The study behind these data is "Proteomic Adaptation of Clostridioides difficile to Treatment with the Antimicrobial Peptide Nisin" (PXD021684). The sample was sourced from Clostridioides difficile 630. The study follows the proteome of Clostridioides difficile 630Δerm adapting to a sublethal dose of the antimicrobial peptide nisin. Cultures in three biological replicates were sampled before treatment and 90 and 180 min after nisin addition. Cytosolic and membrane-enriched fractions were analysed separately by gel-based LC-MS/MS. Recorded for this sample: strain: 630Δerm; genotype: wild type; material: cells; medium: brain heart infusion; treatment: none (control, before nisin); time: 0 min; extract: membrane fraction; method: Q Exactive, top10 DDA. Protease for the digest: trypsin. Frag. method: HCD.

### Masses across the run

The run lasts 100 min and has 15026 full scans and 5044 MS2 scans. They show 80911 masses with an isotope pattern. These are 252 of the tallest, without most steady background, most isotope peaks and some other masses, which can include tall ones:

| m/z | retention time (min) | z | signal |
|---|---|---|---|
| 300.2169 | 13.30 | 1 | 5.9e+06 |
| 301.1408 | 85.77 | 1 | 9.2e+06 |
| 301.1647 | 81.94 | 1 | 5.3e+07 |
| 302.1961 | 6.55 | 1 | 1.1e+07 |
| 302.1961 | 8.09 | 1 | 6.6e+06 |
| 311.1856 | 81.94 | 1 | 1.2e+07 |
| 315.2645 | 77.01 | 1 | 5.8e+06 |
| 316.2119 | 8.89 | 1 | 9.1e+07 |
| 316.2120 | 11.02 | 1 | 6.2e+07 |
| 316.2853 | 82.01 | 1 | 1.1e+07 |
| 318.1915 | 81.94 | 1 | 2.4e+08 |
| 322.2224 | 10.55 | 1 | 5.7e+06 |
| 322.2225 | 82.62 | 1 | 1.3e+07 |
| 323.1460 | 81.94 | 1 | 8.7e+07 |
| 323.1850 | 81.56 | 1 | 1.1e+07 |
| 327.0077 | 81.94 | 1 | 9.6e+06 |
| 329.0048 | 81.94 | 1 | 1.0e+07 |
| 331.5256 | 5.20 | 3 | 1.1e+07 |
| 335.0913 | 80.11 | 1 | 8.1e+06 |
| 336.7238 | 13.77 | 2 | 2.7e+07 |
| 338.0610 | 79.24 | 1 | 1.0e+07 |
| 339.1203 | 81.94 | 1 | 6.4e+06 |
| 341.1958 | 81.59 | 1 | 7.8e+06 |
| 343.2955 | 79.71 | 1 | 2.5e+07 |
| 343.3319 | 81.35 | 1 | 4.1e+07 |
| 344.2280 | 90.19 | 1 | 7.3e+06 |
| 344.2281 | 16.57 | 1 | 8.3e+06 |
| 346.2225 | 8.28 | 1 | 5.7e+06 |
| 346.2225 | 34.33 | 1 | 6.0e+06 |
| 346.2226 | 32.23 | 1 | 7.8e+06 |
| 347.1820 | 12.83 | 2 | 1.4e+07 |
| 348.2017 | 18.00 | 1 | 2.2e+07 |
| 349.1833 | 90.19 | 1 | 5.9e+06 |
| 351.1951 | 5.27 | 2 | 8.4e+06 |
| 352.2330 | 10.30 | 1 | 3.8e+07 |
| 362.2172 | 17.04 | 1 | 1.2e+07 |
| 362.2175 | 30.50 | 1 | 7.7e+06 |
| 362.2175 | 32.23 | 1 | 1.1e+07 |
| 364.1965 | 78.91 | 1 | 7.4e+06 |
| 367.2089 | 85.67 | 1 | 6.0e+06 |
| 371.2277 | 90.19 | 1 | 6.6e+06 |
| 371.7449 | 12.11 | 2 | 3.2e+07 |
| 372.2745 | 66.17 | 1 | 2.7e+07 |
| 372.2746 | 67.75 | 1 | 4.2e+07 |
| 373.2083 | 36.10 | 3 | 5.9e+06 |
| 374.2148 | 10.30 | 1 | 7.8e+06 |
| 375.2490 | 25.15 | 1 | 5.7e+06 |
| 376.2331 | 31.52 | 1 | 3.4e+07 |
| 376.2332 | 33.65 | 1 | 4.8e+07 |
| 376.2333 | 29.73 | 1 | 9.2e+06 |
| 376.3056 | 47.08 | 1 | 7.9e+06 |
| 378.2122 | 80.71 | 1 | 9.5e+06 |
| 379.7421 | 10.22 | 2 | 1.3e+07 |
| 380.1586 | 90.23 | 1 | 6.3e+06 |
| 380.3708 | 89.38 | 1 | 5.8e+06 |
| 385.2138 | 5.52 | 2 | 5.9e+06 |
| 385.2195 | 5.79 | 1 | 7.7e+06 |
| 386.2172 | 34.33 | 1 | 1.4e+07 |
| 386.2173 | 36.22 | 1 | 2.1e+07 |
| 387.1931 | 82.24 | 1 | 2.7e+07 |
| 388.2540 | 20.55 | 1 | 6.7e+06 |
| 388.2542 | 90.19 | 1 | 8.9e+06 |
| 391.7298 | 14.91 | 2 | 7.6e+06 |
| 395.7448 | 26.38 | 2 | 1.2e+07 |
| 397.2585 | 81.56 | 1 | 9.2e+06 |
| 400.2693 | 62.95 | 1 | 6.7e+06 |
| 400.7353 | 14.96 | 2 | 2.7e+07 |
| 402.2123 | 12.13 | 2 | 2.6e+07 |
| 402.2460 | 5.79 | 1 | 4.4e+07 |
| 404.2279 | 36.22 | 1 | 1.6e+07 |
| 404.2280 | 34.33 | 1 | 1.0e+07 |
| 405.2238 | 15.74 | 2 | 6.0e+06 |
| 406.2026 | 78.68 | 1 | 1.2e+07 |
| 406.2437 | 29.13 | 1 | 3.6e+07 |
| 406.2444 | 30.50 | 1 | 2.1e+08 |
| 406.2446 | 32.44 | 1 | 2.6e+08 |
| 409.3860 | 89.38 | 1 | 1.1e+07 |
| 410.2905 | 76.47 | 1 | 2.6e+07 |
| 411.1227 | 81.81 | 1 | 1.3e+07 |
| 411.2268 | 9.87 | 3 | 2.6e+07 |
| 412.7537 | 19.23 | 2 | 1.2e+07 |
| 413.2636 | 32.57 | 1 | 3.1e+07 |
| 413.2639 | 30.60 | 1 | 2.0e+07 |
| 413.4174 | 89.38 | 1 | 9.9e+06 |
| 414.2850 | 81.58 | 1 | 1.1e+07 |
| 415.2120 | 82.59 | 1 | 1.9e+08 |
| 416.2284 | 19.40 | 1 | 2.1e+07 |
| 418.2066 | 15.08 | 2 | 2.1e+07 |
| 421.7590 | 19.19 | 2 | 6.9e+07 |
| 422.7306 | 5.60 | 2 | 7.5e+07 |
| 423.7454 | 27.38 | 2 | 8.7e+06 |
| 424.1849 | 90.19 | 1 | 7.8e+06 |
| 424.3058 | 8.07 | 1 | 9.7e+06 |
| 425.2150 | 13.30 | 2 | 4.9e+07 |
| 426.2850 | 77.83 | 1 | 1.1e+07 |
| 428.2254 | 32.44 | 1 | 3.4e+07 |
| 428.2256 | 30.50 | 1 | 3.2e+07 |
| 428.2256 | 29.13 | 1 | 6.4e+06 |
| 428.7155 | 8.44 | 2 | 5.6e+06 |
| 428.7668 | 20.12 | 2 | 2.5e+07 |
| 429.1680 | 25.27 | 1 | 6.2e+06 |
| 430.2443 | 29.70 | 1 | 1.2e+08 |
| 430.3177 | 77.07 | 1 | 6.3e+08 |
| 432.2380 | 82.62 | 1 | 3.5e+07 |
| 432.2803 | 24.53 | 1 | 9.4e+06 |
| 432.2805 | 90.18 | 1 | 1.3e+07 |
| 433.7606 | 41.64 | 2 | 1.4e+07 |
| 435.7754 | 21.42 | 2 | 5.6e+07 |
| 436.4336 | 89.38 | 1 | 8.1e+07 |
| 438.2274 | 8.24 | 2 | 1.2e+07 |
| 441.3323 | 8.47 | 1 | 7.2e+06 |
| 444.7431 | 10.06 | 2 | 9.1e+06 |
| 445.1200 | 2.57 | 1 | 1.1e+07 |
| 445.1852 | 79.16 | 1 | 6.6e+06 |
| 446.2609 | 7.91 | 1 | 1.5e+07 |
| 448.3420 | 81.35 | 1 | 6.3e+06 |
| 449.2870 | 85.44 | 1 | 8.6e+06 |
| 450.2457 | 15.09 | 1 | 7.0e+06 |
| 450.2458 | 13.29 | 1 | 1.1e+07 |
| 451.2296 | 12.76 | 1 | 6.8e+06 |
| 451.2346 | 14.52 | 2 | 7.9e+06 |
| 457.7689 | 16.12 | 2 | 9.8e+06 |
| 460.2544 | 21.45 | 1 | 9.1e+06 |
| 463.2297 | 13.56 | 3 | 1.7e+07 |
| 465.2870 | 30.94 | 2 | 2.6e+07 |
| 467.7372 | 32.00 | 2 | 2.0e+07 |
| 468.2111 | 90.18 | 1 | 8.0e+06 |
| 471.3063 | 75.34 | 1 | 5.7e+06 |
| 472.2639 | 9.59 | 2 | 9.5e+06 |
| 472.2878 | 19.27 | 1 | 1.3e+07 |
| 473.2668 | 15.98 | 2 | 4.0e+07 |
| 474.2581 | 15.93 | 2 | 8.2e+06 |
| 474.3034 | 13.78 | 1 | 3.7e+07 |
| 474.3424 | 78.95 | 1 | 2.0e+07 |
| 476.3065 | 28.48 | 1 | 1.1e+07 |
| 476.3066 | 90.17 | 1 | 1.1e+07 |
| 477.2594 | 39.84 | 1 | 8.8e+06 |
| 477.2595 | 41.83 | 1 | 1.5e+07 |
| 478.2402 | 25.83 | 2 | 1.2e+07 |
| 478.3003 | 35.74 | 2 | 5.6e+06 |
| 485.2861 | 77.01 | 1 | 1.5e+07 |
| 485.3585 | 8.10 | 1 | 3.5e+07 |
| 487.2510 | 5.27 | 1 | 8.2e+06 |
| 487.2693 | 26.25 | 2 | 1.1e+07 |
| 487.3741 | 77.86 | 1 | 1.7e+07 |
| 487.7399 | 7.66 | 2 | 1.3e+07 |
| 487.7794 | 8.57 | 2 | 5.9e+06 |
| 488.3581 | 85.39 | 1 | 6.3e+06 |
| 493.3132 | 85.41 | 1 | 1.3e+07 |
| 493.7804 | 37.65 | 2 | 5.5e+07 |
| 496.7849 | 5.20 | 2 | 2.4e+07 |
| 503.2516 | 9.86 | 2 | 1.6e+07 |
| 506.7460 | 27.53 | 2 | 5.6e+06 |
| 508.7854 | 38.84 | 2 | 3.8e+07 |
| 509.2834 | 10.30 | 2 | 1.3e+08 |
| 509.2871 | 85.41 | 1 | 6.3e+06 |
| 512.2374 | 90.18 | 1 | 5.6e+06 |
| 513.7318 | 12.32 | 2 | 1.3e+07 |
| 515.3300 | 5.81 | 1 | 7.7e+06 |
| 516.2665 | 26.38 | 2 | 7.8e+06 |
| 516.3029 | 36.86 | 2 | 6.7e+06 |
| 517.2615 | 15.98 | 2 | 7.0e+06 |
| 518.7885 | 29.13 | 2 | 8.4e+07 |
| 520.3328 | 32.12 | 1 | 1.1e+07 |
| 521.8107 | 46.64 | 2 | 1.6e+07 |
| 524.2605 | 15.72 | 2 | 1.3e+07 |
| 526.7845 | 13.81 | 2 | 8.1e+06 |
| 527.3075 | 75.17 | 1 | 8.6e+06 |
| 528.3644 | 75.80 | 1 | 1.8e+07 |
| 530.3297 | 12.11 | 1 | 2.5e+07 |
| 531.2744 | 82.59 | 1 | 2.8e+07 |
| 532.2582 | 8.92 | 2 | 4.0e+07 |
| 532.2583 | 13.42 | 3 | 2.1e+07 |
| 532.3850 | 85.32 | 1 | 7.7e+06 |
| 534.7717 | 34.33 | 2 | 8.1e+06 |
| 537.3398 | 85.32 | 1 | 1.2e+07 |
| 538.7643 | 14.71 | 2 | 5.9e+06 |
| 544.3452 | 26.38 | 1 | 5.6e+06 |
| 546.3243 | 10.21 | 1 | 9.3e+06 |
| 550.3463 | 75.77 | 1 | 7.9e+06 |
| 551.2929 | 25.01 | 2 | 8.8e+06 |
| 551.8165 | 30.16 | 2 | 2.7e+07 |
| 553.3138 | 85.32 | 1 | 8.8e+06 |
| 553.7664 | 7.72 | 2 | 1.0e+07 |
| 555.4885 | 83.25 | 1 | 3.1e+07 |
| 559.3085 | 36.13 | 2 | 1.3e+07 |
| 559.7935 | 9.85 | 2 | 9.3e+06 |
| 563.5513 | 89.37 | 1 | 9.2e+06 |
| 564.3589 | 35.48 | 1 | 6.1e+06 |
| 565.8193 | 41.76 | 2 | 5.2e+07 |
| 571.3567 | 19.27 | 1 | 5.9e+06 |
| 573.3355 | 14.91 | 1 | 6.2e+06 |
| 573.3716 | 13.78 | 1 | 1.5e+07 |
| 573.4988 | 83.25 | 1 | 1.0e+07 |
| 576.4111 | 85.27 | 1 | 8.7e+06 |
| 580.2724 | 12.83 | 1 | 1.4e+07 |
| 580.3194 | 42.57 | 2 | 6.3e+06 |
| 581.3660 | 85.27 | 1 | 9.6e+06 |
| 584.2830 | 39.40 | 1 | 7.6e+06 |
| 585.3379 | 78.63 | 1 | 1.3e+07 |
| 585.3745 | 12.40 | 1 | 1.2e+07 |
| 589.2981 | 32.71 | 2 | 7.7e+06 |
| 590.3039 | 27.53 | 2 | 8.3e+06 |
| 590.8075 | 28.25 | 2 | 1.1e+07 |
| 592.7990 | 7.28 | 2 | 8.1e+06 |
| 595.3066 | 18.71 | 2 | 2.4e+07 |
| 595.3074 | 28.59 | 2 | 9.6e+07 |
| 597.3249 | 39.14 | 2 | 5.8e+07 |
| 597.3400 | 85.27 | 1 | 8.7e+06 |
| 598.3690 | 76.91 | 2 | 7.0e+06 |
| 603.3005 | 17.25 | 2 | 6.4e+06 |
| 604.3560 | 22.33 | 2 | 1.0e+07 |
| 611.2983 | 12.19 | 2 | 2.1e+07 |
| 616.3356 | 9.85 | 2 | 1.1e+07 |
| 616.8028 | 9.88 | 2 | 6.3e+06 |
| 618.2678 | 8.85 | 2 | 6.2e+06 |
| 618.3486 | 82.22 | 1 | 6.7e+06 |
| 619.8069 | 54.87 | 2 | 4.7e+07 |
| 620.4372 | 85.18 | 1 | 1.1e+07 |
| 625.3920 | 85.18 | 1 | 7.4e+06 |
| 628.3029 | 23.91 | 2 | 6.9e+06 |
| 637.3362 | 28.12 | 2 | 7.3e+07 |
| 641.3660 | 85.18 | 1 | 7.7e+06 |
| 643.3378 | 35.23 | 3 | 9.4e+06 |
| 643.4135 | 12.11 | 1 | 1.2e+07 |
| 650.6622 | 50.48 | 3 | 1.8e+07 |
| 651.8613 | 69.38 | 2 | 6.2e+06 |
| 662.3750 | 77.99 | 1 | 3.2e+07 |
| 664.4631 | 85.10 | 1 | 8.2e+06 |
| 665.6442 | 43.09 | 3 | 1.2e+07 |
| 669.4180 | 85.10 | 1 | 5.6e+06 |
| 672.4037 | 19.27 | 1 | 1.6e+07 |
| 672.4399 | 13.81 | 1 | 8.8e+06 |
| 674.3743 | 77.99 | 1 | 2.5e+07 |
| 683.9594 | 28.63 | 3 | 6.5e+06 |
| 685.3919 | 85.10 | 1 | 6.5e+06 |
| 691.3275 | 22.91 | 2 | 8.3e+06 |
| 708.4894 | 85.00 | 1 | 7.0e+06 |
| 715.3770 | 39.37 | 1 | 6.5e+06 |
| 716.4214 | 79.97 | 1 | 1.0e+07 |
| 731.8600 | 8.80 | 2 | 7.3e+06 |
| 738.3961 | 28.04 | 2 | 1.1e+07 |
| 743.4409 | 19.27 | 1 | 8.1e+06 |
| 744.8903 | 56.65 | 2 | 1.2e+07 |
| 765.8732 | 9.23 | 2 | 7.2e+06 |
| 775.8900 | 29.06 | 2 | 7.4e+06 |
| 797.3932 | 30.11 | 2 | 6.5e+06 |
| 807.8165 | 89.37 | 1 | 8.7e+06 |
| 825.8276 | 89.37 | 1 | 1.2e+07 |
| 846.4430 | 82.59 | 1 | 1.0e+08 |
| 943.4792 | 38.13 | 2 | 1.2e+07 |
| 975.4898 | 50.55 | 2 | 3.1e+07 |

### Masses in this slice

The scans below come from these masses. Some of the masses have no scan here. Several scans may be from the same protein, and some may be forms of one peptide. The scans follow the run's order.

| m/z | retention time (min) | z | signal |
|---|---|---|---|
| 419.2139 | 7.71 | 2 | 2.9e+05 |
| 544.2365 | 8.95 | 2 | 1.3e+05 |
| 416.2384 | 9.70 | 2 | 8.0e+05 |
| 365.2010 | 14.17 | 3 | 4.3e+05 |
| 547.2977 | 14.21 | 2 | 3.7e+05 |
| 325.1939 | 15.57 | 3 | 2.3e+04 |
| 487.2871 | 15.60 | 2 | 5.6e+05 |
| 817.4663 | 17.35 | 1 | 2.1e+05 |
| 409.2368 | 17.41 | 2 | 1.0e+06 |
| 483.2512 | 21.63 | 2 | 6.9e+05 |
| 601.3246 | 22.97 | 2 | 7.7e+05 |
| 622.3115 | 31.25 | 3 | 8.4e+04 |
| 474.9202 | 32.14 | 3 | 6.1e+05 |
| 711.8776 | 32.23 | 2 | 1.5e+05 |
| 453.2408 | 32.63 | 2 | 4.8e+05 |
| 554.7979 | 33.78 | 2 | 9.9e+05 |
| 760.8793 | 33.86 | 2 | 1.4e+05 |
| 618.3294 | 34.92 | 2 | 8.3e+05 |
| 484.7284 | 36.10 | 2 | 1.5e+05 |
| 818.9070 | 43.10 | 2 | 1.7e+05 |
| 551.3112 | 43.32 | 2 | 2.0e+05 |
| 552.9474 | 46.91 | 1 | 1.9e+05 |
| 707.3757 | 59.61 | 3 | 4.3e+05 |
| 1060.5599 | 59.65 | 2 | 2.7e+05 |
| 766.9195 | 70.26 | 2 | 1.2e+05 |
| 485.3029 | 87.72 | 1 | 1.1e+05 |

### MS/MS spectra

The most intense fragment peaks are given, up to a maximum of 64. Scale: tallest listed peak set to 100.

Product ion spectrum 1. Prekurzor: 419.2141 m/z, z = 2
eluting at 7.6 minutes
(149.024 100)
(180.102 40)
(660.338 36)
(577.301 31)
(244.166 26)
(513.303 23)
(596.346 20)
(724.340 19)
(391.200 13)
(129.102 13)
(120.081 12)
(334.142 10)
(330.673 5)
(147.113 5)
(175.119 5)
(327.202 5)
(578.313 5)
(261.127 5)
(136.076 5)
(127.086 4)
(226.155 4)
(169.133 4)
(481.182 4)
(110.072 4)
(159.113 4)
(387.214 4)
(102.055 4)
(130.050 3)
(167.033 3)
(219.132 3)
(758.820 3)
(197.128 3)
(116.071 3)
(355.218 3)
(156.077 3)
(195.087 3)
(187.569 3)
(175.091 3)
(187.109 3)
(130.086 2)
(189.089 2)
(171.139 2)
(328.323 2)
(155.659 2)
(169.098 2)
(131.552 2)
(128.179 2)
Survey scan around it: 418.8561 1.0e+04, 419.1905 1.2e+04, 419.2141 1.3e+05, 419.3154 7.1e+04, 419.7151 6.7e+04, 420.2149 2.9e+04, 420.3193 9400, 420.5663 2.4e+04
Top candidate: IM[Oxidation]SVM[Oxidation]PK
Probability: 99%
Source protein: Membrane protein (CD630_22500, Q185C2)
Fragment annotation: 147.113: y1, 244.166: y2, 391.200: y3, 577.301: y5, 724.340: y6, 261.127: b2, 129.102: y1-H2O, 130.086: y1-NH3, 226.155: y2-H2O, 327.202: y3-CH4SO, 513.303: y5-CH4SO, 660.338: y6-CH4SO, 197.128: b2-CH4SO, 387.214: prec-CH4SO++, 334.142: internal M[Oxidation]SV, 481.182: internal M[Oxidation]SVM[Oxidation]

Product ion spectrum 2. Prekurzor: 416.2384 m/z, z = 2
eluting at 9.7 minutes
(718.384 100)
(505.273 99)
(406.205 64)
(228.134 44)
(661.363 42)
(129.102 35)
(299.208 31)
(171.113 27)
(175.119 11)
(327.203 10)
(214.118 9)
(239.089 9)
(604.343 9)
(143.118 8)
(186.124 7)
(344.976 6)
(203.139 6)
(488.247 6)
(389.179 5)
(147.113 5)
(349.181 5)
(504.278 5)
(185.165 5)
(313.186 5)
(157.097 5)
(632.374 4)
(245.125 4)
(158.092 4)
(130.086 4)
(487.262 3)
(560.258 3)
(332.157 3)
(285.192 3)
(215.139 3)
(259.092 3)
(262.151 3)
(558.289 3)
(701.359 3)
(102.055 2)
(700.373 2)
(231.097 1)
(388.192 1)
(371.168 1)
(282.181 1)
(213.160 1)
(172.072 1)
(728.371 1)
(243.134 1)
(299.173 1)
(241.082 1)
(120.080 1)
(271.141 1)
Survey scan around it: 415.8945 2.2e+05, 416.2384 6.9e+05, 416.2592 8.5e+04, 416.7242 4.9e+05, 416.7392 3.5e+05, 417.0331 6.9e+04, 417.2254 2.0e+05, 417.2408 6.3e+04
Top candidate: LGGVVGSSR
Probability: 99%
Source protein: Alpha-subunit of electron transfer flavoprotein (etfA1, Q188I8)
Fragment annotation: 175.119: y1, 262.151: y2, 349.181: y3, 406.205: y4, 505.273: y5, 604.343: y6, 661.363: y7, 718.384: y8, 171.113: b2, 228.134: b3, 327.203: b4, 158.092: y1-NH3, 245.125: y2-NH3, 332.157: y3-NH3, 388.192: y4-H2O, 389.179: y4-NH3, 487.262: y5-H2O, 488.247: y5-NH3, 700.373: y8-H2O, 701.359: y8-NH3, 143.118: a2, 299.208: a4, 129.102: internal GV-CO, 157.097: internal GV, 214.118: internal GGV, 313.186: internal GGVV

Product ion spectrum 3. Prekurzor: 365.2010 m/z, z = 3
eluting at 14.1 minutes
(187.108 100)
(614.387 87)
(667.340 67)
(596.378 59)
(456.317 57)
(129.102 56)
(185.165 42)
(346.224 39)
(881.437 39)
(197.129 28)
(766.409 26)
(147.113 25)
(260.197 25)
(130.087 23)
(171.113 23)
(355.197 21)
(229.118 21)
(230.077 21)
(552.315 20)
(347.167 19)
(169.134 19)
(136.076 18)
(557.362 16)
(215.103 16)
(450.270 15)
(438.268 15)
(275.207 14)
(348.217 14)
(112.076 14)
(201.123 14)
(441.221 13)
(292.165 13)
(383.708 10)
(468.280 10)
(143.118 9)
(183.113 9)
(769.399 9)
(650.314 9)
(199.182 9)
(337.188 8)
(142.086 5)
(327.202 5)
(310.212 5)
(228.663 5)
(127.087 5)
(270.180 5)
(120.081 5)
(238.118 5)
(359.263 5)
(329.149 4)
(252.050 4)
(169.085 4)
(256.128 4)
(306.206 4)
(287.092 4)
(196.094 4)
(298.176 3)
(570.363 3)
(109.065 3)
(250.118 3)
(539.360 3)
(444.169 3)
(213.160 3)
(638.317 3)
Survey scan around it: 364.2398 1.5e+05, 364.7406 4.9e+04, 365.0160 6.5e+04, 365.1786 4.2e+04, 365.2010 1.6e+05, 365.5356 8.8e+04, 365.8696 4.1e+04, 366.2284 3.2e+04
Top candidate: VLDVDNYKK
Probability: 99%
Source protein: ABC-type transport system, permease (CD630_16150, Q186H0)
Fragment annotation: 147.113: y1, 275.207: y2, 438.268: y3, 552.315: y4, 667.340: y5, 766.409: y6, 383.708: y6++, 881.437: y7, 441.221: y7++, 213.160: b2, 129.102: y1-H2O, 130.087: y1-NH3, 650.314: y5-NH3, 638.317: b6-H2O, 185.165: a2, 444.169: internal DVDN, 136.076: immonium Y

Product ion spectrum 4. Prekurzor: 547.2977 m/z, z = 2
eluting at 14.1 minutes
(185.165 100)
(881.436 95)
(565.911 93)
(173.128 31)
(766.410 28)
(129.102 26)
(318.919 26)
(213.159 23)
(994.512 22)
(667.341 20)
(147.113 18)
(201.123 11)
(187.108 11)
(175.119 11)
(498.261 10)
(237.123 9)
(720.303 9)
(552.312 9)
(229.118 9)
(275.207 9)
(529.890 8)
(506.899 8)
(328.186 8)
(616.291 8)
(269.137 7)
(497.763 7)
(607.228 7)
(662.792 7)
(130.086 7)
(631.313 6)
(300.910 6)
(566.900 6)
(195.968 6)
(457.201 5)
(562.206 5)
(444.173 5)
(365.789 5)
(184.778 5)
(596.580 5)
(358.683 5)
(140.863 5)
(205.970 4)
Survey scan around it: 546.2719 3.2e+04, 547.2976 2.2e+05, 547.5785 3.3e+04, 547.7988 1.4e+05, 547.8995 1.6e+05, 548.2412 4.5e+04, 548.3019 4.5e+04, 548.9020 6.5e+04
The same neutral mass as scan 3, at another charge and at about the same time. The peaks in common include that scan's b2, y1, y2, y4, y5, y6 and y7.
Top candidate: VLDVDNYKK
Probability: 99%
Source protein: ABC-type transport system, permease (CD630_16150, Q186H0)
Fragment annotation: 147.113: y1, 275.207: y2, 552.312: y4, 667.341: y5, 766.410: y6, 881.436: y7, 994.512: y8, 497.763: y8++, 213.159: b2, 328.186: b3, 129.102: y1-H2O, 130.086: y1-NH3, 185.165: a2, 201.123: internal LD-CO, 229.118: internal LD, 444.173: internal DVDN

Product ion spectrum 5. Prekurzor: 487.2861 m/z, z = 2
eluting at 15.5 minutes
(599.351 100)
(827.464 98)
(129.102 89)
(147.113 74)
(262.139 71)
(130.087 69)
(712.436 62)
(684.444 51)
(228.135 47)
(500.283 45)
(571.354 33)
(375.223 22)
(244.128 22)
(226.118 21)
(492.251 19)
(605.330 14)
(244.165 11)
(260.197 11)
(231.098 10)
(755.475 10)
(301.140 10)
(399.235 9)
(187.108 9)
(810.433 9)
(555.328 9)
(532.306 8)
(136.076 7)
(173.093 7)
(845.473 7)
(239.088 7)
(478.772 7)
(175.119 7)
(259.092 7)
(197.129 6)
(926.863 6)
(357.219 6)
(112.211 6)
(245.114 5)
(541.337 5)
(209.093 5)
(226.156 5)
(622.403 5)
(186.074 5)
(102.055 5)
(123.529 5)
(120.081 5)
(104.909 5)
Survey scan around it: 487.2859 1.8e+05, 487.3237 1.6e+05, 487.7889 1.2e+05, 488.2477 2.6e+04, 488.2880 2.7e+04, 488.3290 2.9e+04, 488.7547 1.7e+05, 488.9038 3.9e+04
Top candidate: RIETVLDK
Probability: 98%
Source protein: ABC-type transport system, permease (CD630_16150, Q186H0)
Fragment annotation: 147.113: y1, 262.139: y2, 375.223: y3, 399.235: b3, 500.283: b4, 599.351: b5, 712.436: b6, 827.464: b7, 129.102: y1-H2O, 130.087: y1-NH3, 244.128: y2-H2O, 245.114: y2-NH3, 810.433: b7-NH3, 571.354: a5, 684.444: a6, 478.772: prec-NH3++, 231.098: internal ET, 102.055: immonium E

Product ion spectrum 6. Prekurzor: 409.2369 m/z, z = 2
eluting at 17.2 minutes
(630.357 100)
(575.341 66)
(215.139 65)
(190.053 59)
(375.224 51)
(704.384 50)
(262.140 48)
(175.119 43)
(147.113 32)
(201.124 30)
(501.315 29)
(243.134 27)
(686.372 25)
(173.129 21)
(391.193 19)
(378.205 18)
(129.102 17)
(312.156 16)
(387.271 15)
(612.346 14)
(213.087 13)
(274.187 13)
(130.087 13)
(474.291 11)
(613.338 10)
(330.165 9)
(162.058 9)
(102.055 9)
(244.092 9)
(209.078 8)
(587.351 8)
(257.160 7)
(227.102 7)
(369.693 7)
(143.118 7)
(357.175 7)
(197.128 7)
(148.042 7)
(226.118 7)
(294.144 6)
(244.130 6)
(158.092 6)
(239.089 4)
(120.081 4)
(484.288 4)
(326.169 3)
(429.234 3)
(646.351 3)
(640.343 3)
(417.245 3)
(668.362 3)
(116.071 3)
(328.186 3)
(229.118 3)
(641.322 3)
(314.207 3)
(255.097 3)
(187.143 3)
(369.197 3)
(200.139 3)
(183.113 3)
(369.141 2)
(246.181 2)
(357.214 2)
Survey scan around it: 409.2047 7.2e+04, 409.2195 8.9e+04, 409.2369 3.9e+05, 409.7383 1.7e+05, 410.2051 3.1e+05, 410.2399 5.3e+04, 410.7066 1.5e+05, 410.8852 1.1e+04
Compared with scan 5, this peptide measures about 156.10 Da lighter. The peaks in common include scan 5's y1, y2 and y3. Moved by the same mass: that scan's b3 to 243.134 (b2 here).
Top candidate: IETVLDK
Probability: 99%
Source protein: ABC-type transport system, permease (CD630_16150, Q186H0)
Fragment annotation: 147.113: y1, 262.140: y2, 375.224: y3, 474.291: y4, 575.341: y5, 704.384: y6, 243.134: b2, 129.102: y1-H2O, 130.087: y1-NH3, 244.130: y2-H2O, 357.214: y3-H2O, 686.372: y6-H2O, 326.169: b3-H2O, 215.139: a2, 173.129: internal TV-CO, 183.113: internal TV-H2O, 201.124: internal TV, 229.118: internal LD, 312.156: internal ETV-H2O, 314.207: internal TVL, 328.186: internal VLD, 330.165: internal ETV, 429.234: internal TVLD, 102.055: immonium E

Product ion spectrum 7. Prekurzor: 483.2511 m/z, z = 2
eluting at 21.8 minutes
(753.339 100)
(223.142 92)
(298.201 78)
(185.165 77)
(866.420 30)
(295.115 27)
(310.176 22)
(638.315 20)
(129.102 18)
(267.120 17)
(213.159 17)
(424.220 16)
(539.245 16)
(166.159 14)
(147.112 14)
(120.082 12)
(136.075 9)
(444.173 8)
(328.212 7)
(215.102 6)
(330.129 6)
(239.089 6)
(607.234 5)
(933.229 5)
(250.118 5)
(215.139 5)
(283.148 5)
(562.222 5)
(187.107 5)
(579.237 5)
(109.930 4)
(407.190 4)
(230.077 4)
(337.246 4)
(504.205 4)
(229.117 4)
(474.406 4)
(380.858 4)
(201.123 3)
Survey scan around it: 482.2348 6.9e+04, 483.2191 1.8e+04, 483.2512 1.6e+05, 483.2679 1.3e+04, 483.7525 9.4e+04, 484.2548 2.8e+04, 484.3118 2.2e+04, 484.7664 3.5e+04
Relative to scan 4, this peptide measures about 128.09 Da lighter. Shared peaks include that scan's b2 and y1. Shifted by that mass: that scan's y4 to 424.220 (y3 here), y5 to 539.245 (y4 here), y6 to 638.315 (y5 here), y7 to 753.339 (y6 here), y8 to 866.420 (y7 here).
Top candidate: VLDVDNYK
Probability: 99%
Source protein: ABC-type transport system, permease (CD630_16150, Q186H0)
Fragment annotation: 147.112: y1, 310.176: y2, 424.220: y3, 539.245: y4, 638.315: y5, 753.339: y6, 866.420: y7, 213.159: b2, 129.102: y1-H2O, 407.190: y3-NH3, 185.165: a2, 187.107: internal DV-CO, 201.123: internal LD-CO, 215.102: internal DV, 229.117: internal LD, 230.077: internal DN, 330.129: internal DVD, 444.173: internal DVDN, 136.075: immonium Y

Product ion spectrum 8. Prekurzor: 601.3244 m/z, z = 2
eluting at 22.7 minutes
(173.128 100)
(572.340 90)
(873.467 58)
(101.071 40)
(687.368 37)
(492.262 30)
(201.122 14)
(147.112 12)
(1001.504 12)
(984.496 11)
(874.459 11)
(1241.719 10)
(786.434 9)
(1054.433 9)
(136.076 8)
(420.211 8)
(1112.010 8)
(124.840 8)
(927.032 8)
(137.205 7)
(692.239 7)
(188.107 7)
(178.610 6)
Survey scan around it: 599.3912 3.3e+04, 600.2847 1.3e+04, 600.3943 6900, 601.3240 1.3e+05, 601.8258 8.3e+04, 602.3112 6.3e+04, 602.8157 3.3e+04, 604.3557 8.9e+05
Top candidate: SLQSVDPNTLK
Probability: 99%
Source protein: Membrane protein (CD630_22500, Q185C2)
Fragment annotation: 147.112: y1, 572.340: y5, 687.368: y6, 786.434: y7, 873.467: y8, 201.122: b2, 984.496: y9-NH3, 492.262: y9-H2O++, 173.128: a2, 101.071: immonium Q

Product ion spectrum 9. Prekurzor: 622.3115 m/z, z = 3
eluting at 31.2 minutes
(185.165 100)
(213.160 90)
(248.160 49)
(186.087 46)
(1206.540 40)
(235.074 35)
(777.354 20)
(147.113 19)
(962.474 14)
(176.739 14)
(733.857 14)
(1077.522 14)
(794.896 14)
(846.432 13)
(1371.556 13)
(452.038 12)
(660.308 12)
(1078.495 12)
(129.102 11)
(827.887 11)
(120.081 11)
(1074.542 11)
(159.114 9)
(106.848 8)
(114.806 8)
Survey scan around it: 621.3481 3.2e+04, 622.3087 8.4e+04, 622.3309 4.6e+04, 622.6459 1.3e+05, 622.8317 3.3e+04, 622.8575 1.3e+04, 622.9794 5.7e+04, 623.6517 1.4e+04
Top candidate: VLVSM[Oxidation]IEDDNLEKDTK
Probability: 99%
Source protein: ABC-type transport system, permease (CD630_16150, Q186H0)
Fragment annotation: 147.113: y1, 248.160: y2, 962.474: y8, 1077.522: y9, 1206.540: y10, 660.308: y11++, 777.354: y13++, 213.160: b2, 129.102: y1-H2O, 185.165: a2, 235.074: internal SM[Oxidation]

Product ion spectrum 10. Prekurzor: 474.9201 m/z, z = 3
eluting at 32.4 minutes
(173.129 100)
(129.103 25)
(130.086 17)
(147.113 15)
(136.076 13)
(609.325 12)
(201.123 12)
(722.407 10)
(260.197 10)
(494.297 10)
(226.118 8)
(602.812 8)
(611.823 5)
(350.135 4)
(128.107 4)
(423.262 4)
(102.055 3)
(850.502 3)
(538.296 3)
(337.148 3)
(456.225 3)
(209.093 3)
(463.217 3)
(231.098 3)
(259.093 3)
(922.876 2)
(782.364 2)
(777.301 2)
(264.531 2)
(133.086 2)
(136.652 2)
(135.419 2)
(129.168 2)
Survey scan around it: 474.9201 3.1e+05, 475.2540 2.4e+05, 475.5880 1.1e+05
Top candidate: SLEENKIDAYIK
Probability: 99%
Source protein: ABC-type transport system, permease (CD630_16150, Q186H0)
Fragment annotation: 147.113: y1, 260.197: y2, 423.262: y3, 494.297: y4, 609.325: y5, 722.407: y6, 850.502: y7, 611.823: y10++, 201.123: b2, 129.103: y1-H2O, 130.086: y1-NH3, 538.296: y9-H2O++, 602.812: y10-H2O++, 456.225: b8-H2O++, 173.129: a2, 231.098: internal EE-CO, 259.093: internal EE, 350.135: internal DAY, 463.217: internal IDAY, 102.055: immonium E, 136.076: immonium Y

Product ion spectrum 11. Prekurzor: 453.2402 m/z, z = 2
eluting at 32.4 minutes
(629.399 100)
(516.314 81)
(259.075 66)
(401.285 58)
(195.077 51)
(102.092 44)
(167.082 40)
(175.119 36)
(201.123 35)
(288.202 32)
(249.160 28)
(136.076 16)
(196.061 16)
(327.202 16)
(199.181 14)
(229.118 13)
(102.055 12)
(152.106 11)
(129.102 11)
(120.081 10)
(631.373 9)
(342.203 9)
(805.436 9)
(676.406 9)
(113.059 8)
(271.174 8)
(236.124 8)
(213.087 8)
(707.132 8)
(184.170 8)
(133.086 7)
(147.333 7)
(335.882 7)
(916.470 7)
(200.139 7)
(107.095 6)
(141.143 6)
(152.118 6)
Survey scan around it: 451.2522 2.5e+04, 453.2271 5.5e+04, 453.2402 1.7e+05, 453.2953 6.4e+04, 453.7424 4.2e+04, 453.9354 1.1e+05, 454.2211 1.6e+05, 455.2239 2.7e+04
Top candidate: EM[Oxidation]LDILR
Probability: 99%
Source protein: ABC-type transport system, permease (CD630_16150, Q186H0)
Fragment annotation: 175.119: y1, 288.202: y2, 401.285: y3, 516.314: y4, 629.399: y5, 271.174: y2-NH3, 213.087: b2-CH4SO, 259.075: b2-H2O, 102.055: a1, 201.123: internal LD-CO, 229.118: internal LD, 342.203: internal LDI

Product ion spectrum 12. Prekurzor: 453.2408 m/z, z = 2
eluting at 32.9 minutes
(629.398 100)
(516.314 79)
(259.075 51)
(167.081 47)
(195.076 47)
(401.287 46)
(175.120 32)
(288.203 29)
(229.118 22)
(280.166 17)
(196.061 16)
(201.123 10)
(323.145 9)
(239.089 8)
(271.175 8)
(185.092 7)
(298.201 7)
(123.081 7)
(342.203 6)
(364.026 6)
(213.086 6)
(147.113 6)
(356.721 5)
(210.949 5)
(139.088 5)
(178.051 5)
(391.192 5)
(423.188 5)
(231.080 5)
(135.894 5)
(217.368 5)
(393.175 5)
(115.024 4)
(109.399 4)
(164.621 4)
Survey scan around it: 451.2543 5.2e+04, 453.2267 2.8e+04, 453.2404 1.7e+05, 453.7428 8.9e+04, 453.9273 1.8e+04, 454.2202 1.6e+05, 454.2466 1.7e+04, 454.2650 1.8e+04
Same precursor as scan 11. Recurring here: scan 11's y1, y2, y3, y4 and y5.
Top candidate: EM[Oxidation]LDILR
Probability: 99%
Source protein: ABC-type transport system, permease (CD630_16150, Q186H0)
Fragment annotation: 175.120: y1, 288.203: y2, 401.287: y3, 516.314: y4, 629.398: y5, 271.175: y2-NH3, 213.086: b2-CH4SO, 259.075: b2-H2O, 201.123: internal LD-CO, 229.118: internal LD, 342.203: internal LDI

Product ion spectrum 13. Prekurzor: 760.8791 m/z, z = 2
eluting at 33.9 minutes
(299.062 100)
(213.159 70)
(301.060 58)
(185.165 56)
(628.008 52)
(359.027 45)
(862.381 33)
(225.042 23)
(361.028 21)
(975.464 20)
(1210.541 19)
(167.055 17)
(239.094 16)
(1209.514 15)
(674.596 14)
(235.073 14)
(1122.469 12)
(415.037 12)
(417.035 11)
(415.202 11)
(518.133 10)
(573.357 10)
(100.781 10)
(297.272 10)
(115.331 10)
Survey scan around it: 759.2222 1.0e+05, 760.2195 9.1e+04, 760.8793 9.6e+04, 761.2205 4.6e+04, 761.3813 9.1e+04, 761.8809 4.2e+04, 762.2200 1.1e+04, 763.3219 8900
Top candidate: VLVSM[Oxidation]IEDDNLEK
Probability: 90%
Source protein: ABC-type transport system, permease (CD630_16150, Q186H0)
Fragment annotation: 862.381: y7, 975.464: y8, 1209.514: y10, 213.159: b2, 185.165: a2

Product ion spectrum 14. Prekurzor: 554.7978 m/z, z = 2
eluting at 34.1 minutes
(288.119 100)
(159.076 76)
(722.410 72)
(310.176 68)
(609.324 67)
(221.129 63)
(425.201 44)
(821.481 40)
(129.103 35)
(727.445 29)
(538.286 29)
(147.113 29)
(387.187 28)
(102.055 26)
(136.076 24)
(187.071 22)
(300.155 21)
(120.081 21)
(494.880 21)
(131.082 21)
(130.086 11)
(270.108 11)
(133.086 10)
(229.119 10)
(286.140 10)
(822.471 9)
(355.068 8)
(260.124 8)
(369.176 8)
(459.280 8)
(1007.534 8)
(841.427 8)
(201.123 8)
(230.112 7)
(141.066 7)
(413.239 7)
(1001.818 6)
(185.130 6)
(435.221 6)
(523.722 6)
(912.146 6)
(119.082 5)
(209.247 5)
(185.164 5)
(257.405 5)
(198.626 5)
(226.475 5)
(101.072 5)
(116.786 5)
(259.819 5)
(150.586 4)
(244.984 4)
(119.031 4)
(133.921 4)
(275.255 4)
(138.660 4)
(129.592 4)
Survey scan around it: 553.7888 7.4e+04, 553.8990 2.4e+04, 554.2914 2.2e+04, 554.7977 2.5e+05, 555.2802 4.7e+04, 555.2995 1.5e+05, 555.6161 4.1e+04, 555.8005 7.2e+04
Top candidate: TGEVIALDYK
Probability: 99%
Source protein: Alpha-subunit of electron transfer flavoprotein (etfA1, Q188I8)
Fragment annotation: 147.113: y1, 310.176: y2, 425.201: y3, 538.286: y4, 609.324: y5, 722.410: y6, 821.481: y7, 1007.534: y9, 159.076: b2, 288.119: b3, 387.187: b4, 129.103: y1-H2O, 130.086: y1-NH3, 141.066: b2-H2O, 270.108: b3-H2O, 369.176: b4-H2O, 131.082: a2, 260.124: a3, 185.130: internal IA, 187.071: internal GE, 201.123: internal EV-CO, 229.119: internal EV, 286.140: internal GEV, 300.155: internal ALD, 413.239: internal EVIA, 102.055: immonium E, 136.076: immonium Y

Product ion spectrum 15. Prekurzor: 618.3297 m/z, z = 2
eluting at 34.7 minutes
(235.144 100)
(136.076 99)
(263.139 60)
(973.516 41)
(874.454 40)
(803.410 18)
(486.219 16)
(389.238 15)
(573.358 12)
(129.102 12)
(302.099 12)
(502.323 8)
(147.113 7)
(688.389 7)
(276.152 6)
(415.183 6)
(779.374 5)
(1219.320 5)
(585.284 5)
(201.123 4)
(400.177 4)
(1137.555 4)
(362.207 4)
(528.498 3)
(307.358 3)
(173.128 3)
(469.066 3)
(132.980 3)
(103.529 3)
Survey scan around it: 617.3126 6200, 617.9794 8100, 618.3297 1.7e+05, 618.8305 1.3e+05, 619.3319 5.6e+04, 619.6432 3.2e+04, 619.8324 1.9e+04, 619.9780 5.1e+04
Top candidate: VYVADDALLEK
Probability: 99%
Source protein: Alpha-subunit of electron transfer flavoprotein (etfA1, Q188I8)
Fragment annotation: 147.113: y1, 276.152: y2, 389.238: y3, 502.323: y4, 573.358: y5, 688.389: y6, 803.410: y7, 874.454: y8, 973.516: y9, 263.139: b2, 362.207: b3, 129.102: y1-H2O, 235.144: a2, 302.099: internal ADD, 415.183: internal DDAL, 136.076: immonium Y

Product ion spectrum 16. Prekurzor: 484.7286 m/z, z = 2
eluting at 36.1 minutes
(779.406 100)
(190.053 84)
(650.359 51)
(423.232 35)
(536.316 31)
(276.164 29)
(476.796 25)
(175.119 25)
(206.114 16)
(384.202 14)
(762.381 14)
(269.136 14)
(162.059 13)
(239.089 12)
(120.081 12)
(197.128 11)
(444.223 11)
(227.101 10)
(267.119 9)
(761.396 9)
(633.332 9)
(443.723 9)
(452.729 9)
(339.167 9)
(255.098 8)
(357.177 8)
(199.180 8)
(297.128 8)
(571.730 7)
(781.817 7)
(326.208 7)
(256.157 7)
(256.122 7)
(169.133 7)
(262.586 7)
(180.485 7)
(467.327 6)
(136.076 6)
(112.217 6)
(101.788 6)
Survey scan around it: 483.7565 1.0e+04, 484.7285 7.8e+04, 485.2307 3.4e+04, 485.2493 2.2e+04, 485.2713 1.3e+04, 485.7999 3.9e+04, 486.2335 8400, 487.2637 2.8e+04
Top candidate: [Acetyl]-M[Oxidation]ENLFTR
Probability: 99%
Source protein: Multidrug export protein MepA (CD630_15060, Q18C26)
Fragment annotation: 175.119: y1, 276.164: y2, 423.232: y3, 536.316: y4, 650.359: y5, 779.406: y6, 190.053: b1, 633.332: y5-NH3, 761.396: y6-H2O, 762.381: y6-NH3, 255.098: b2-CH4SO, 162.059: a1, 452.729: prec-CH4SO++, 339.167: internal ENL-H2O, 357.177: internal ENL, 120.081: immonium F

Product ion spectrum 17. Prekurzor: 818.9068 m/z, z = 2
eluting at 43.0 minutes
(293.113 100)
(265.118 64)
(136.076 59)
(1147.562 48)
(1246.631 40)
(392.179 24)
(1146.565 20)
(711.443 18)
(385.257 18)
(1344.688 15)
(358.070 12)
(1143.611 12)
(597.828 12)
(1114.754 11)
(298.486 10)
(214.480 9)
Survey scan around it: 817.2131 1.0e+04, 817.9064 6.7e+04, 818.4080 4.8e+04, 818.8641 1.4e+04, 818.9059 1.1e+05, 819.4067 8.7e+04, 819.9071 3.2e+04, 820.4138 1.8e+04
Top candidate: YEVVNSDDVLEINK
Probability: 60%
Close rivals: other 40%
Source protein: Serine/threonine protein kinase (CD630_21480, Q185T5), if the peptide is right
Fragment annotation: 1146.565: y10, 1344.688: y12, 293.113: b2, 392.179: b3, 265.118: a2, 136.076: immonium Y

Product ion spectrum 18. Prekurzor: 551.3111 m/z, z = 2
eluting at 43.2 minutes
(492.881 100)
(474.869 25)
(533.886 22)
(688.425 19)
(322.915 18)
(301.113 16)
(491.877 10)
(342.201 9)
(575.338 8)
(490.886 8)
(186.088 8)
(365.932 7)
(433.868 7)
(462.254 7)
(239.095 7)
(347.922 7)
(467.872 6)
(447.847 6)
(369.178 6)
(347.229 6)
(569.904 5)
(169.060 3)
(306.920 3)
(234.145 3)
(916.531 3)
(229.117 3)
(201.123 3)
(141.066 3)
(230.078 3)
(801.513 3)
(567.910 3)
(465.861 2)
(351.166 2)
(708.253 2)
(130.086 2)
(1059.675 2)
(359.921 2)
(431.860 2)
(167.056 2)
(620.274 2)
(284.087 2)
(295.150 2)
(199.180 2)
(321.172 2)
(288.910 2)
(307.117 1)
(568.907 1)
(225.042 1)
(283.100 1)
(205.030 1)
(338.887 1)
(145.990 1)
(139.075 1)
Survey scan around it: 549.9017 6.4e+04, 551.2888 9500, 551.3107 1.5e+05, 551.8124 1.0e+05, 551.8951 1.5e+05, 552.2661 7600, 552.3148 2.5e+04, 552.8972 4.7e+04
Top candidate: ANDIIIDLSK
Probability: 99%
Source protein: Serine/threonine protein kinase (CD630_21480, Q185T5)
Fragment annotation: 234.145: y2, 347.229: y3, 462.254: y4, 575.338: y5, 688.425: y6, 801.513: y7, 916.531: y8, 186.088: b2, 301.113: b3, 130.086: y1-NH3, 169.060: b2-NH3, 283.100: b3-H2O, 284.087: b3-NH3, 342.201: internal DII

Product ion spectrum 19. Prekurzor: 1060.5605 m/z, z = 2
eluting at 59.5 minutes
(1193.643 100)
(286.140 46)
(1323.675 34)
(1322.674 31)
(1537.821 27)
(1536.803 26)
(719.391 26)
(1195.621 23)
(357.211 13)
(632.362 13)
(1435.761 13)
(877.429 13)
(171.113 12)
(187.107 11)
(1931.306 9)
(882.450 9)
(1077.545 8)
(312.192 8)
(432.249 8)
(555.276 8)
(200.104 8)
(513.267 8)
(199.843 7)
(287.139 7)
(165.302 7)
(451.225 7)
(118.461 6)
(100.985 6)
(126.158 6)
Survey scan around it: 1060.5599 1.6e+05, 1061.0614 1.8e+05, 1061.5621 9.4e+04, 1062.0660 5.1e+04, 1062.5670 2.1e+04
Top candidate: GLDVQATLEPITYSTVDVAK
Probability: 99%
Source protein: ABC-type transport system, permease (CD630_16150, Q186H0)
Fragment annotation: 432.249: y4, 632.362: y6, 719.391: y7, 882.450: y8, 1193.643: y11, 1322.674: y12, 1435.761: y13, 1536.803: y14, 171.113: b2, 286.140: b3, 513.267: b5, 200.104: internal QA, 312.192: internal PIT, 1323.675: y12 13C

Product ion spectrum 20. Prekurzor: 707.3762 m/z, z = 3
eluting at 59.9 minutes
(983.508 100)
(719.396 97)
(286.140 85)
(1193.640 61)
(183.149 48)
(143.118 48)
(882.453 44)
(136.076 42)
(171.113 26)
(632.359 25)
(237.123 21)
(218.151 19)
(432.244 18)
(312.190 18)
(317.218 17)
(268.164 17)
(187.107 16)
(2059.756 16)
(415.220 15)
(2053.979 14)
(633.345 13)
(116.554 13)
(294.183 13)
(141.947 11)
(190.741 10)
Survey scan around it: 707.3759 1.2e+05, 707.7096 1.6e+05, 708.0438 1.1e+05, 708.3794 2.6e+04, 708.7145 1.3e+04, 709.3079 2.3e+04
The same neutral mass as scan 19, in a different charge state and at about the same time. Shared peaks include that scan's b2, b3, y4, y6, y7, y8 and y11.
Top candidate: GLDVQATLEPITYSTVDVAK
Probability: 99%
Source protein: ABC-type transport system, permease (CD630_16150, Q186H0)
Fragment annotation: 218.151: y2, 317.218: y3, 432.244: y4, 632.359: y6, 719.396: y7, 882.453: y8, 983.508: y9, 1193.640: y11, 171.113: b2, 286.140: b3, 415.220: y4-NH3, 143.118: a2, 294.183: internal PIT-H2O, 312.190: internal PIT, 136.076: immonium Y

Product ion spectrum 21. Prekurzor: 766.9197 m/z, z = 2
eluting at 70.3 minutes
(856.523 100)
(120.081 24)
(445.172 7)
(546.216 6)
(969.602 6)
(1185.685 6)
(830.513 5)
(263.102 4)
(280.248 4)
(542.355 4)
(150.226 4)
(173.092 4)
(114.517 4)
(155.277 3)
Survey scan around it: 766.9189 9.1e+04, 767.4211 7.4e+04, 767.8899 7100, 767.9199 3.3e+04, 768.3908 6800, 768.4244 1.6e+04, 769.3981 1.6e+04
Top candidate: EAFDTLPITLISGR
Probability: 60%
Close rivals: other 40%
Source protein: ABC-type transport system, permease (CD630_35840, Q181I5), if the peptide is right
Fragment annotation: 856.523: y8, 969.602: y9, 1185.685: y11, 445.172: b4-H2O, 546.216: b5-H2O, 173.092: a2, 263.102: internal FD, 120.081: immonium F

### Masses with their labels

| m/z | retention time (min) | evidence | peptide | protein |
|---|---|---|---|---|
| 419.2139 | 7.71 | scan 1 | IM[Oxidation]SVM[Oxidation]PK | Membrane protein (Q185C2) |
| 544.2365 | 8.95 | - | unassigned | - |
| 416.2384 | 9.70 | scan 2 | LGGVVGSSR | etfA1 |
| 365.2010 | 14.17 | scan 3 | VLDVDNYKK | ABC-type transport system, permease (Q186H0) |
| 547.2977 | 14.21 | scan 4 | VLDVDNYKK | ABC-type transport system, permease (Q186H0) |
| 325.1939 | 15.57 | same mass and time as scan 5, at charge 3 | RIETVLDK | ABC-type transport system, permease (Q186H0) |
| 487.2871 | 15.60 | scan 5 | RIETVLDK | ABC-type transport system, permease (Q186H0) |
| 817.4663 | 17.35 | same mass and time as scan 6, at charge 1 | IETVLDK | ABC-type transport system, permease (Q186H0) |
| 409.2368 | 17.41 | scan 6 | IETVLDK | ABC-type transport system, permease (Q186H0) |
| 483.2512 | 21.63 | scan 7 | VLDVDNYK | ABC-type transport system, permease (Q186H0) |
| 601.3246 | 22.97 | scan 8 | SLQSVDPNTLK | Membrane protein (Q185C2) |
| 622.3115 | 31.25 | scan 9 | VLVSM[Oxidation]IEDDNLEKDTK | ABC-type transport system, permease (Q186H0) |
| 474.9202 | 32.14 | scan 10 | SLEENKIDAYIK | ABC-type transport system, permease (Q186H0) |
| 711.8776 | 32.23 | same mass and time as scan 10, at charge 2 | SLEENKIDAYIK | ABC-type transport system, permease (Q186H0) |
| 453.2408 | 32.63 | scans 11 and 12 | EM[Oxidation]LDILR | ABC-type transport system, permease (Q186H0) |
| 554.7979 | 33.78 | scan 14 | TGEVIALDYK | etfA1 |
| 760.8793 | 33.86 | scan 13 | VLVSM[Oxidation]IEDDNLEK | ABC-type transport system, permease (Q186H0) |
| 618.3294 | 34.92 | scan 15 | VYVADDALLEK | etfA1 |
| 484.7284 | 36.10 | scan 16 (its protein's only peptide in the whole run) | [Acetyl]-M[Oxidation]ENLFTR | Multidrug export protein MepA (Q18C26) (rests on one peptide) |
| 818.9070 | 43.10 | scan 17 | YEVVNSDDVLEINK (uncertain) | Serine/threonine protein kinase (Q185T5), if the peptide is right |
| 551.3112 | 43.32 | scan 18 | ANDIIIDLSK | Serine/threonine protein kinase (Q185T5) |
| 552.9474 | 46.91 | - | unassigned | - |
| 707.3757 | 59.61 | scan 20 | GLDVQATLEPITYSTVDVAK | ABC-type transport system, permease (Q186H0) |
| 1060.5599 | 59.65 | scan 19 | GLDVQATLEPITYSTVDVAK | ABC-type transport system, permease (Q186H0) |
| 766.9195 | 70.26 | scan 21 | EAFDTLPITLISGR (uncertain) | ABC-type transport system, permease (Q181I5), if the peptide is right |
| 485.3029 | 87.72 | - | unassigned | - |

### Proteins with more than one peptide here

- Scans 1 and 8: 2 peptides of Membrane protein (CD630_22500, Q185C2). These scans cover residues 123-133 and 139-145 of its 364 residues.
- Scans 2, 14 and 15: 3 peptides of Alpha-subunit of electron transfer flavoprotein (etfA1, Q188I8). These scans cover residues 70-80, 183-192 and 244-252 of its 345 residues.
- Scans 3, 4, 5, 6, 7, 9, 10, 11, 12, 13, 19 and 20: 9 peptides of ABC-type transport system, permease (CD630_16150, Q186H0). These scans cover residues 13-19, 69-84, 95-115, 142-149 and 163-182 of its 686 residues.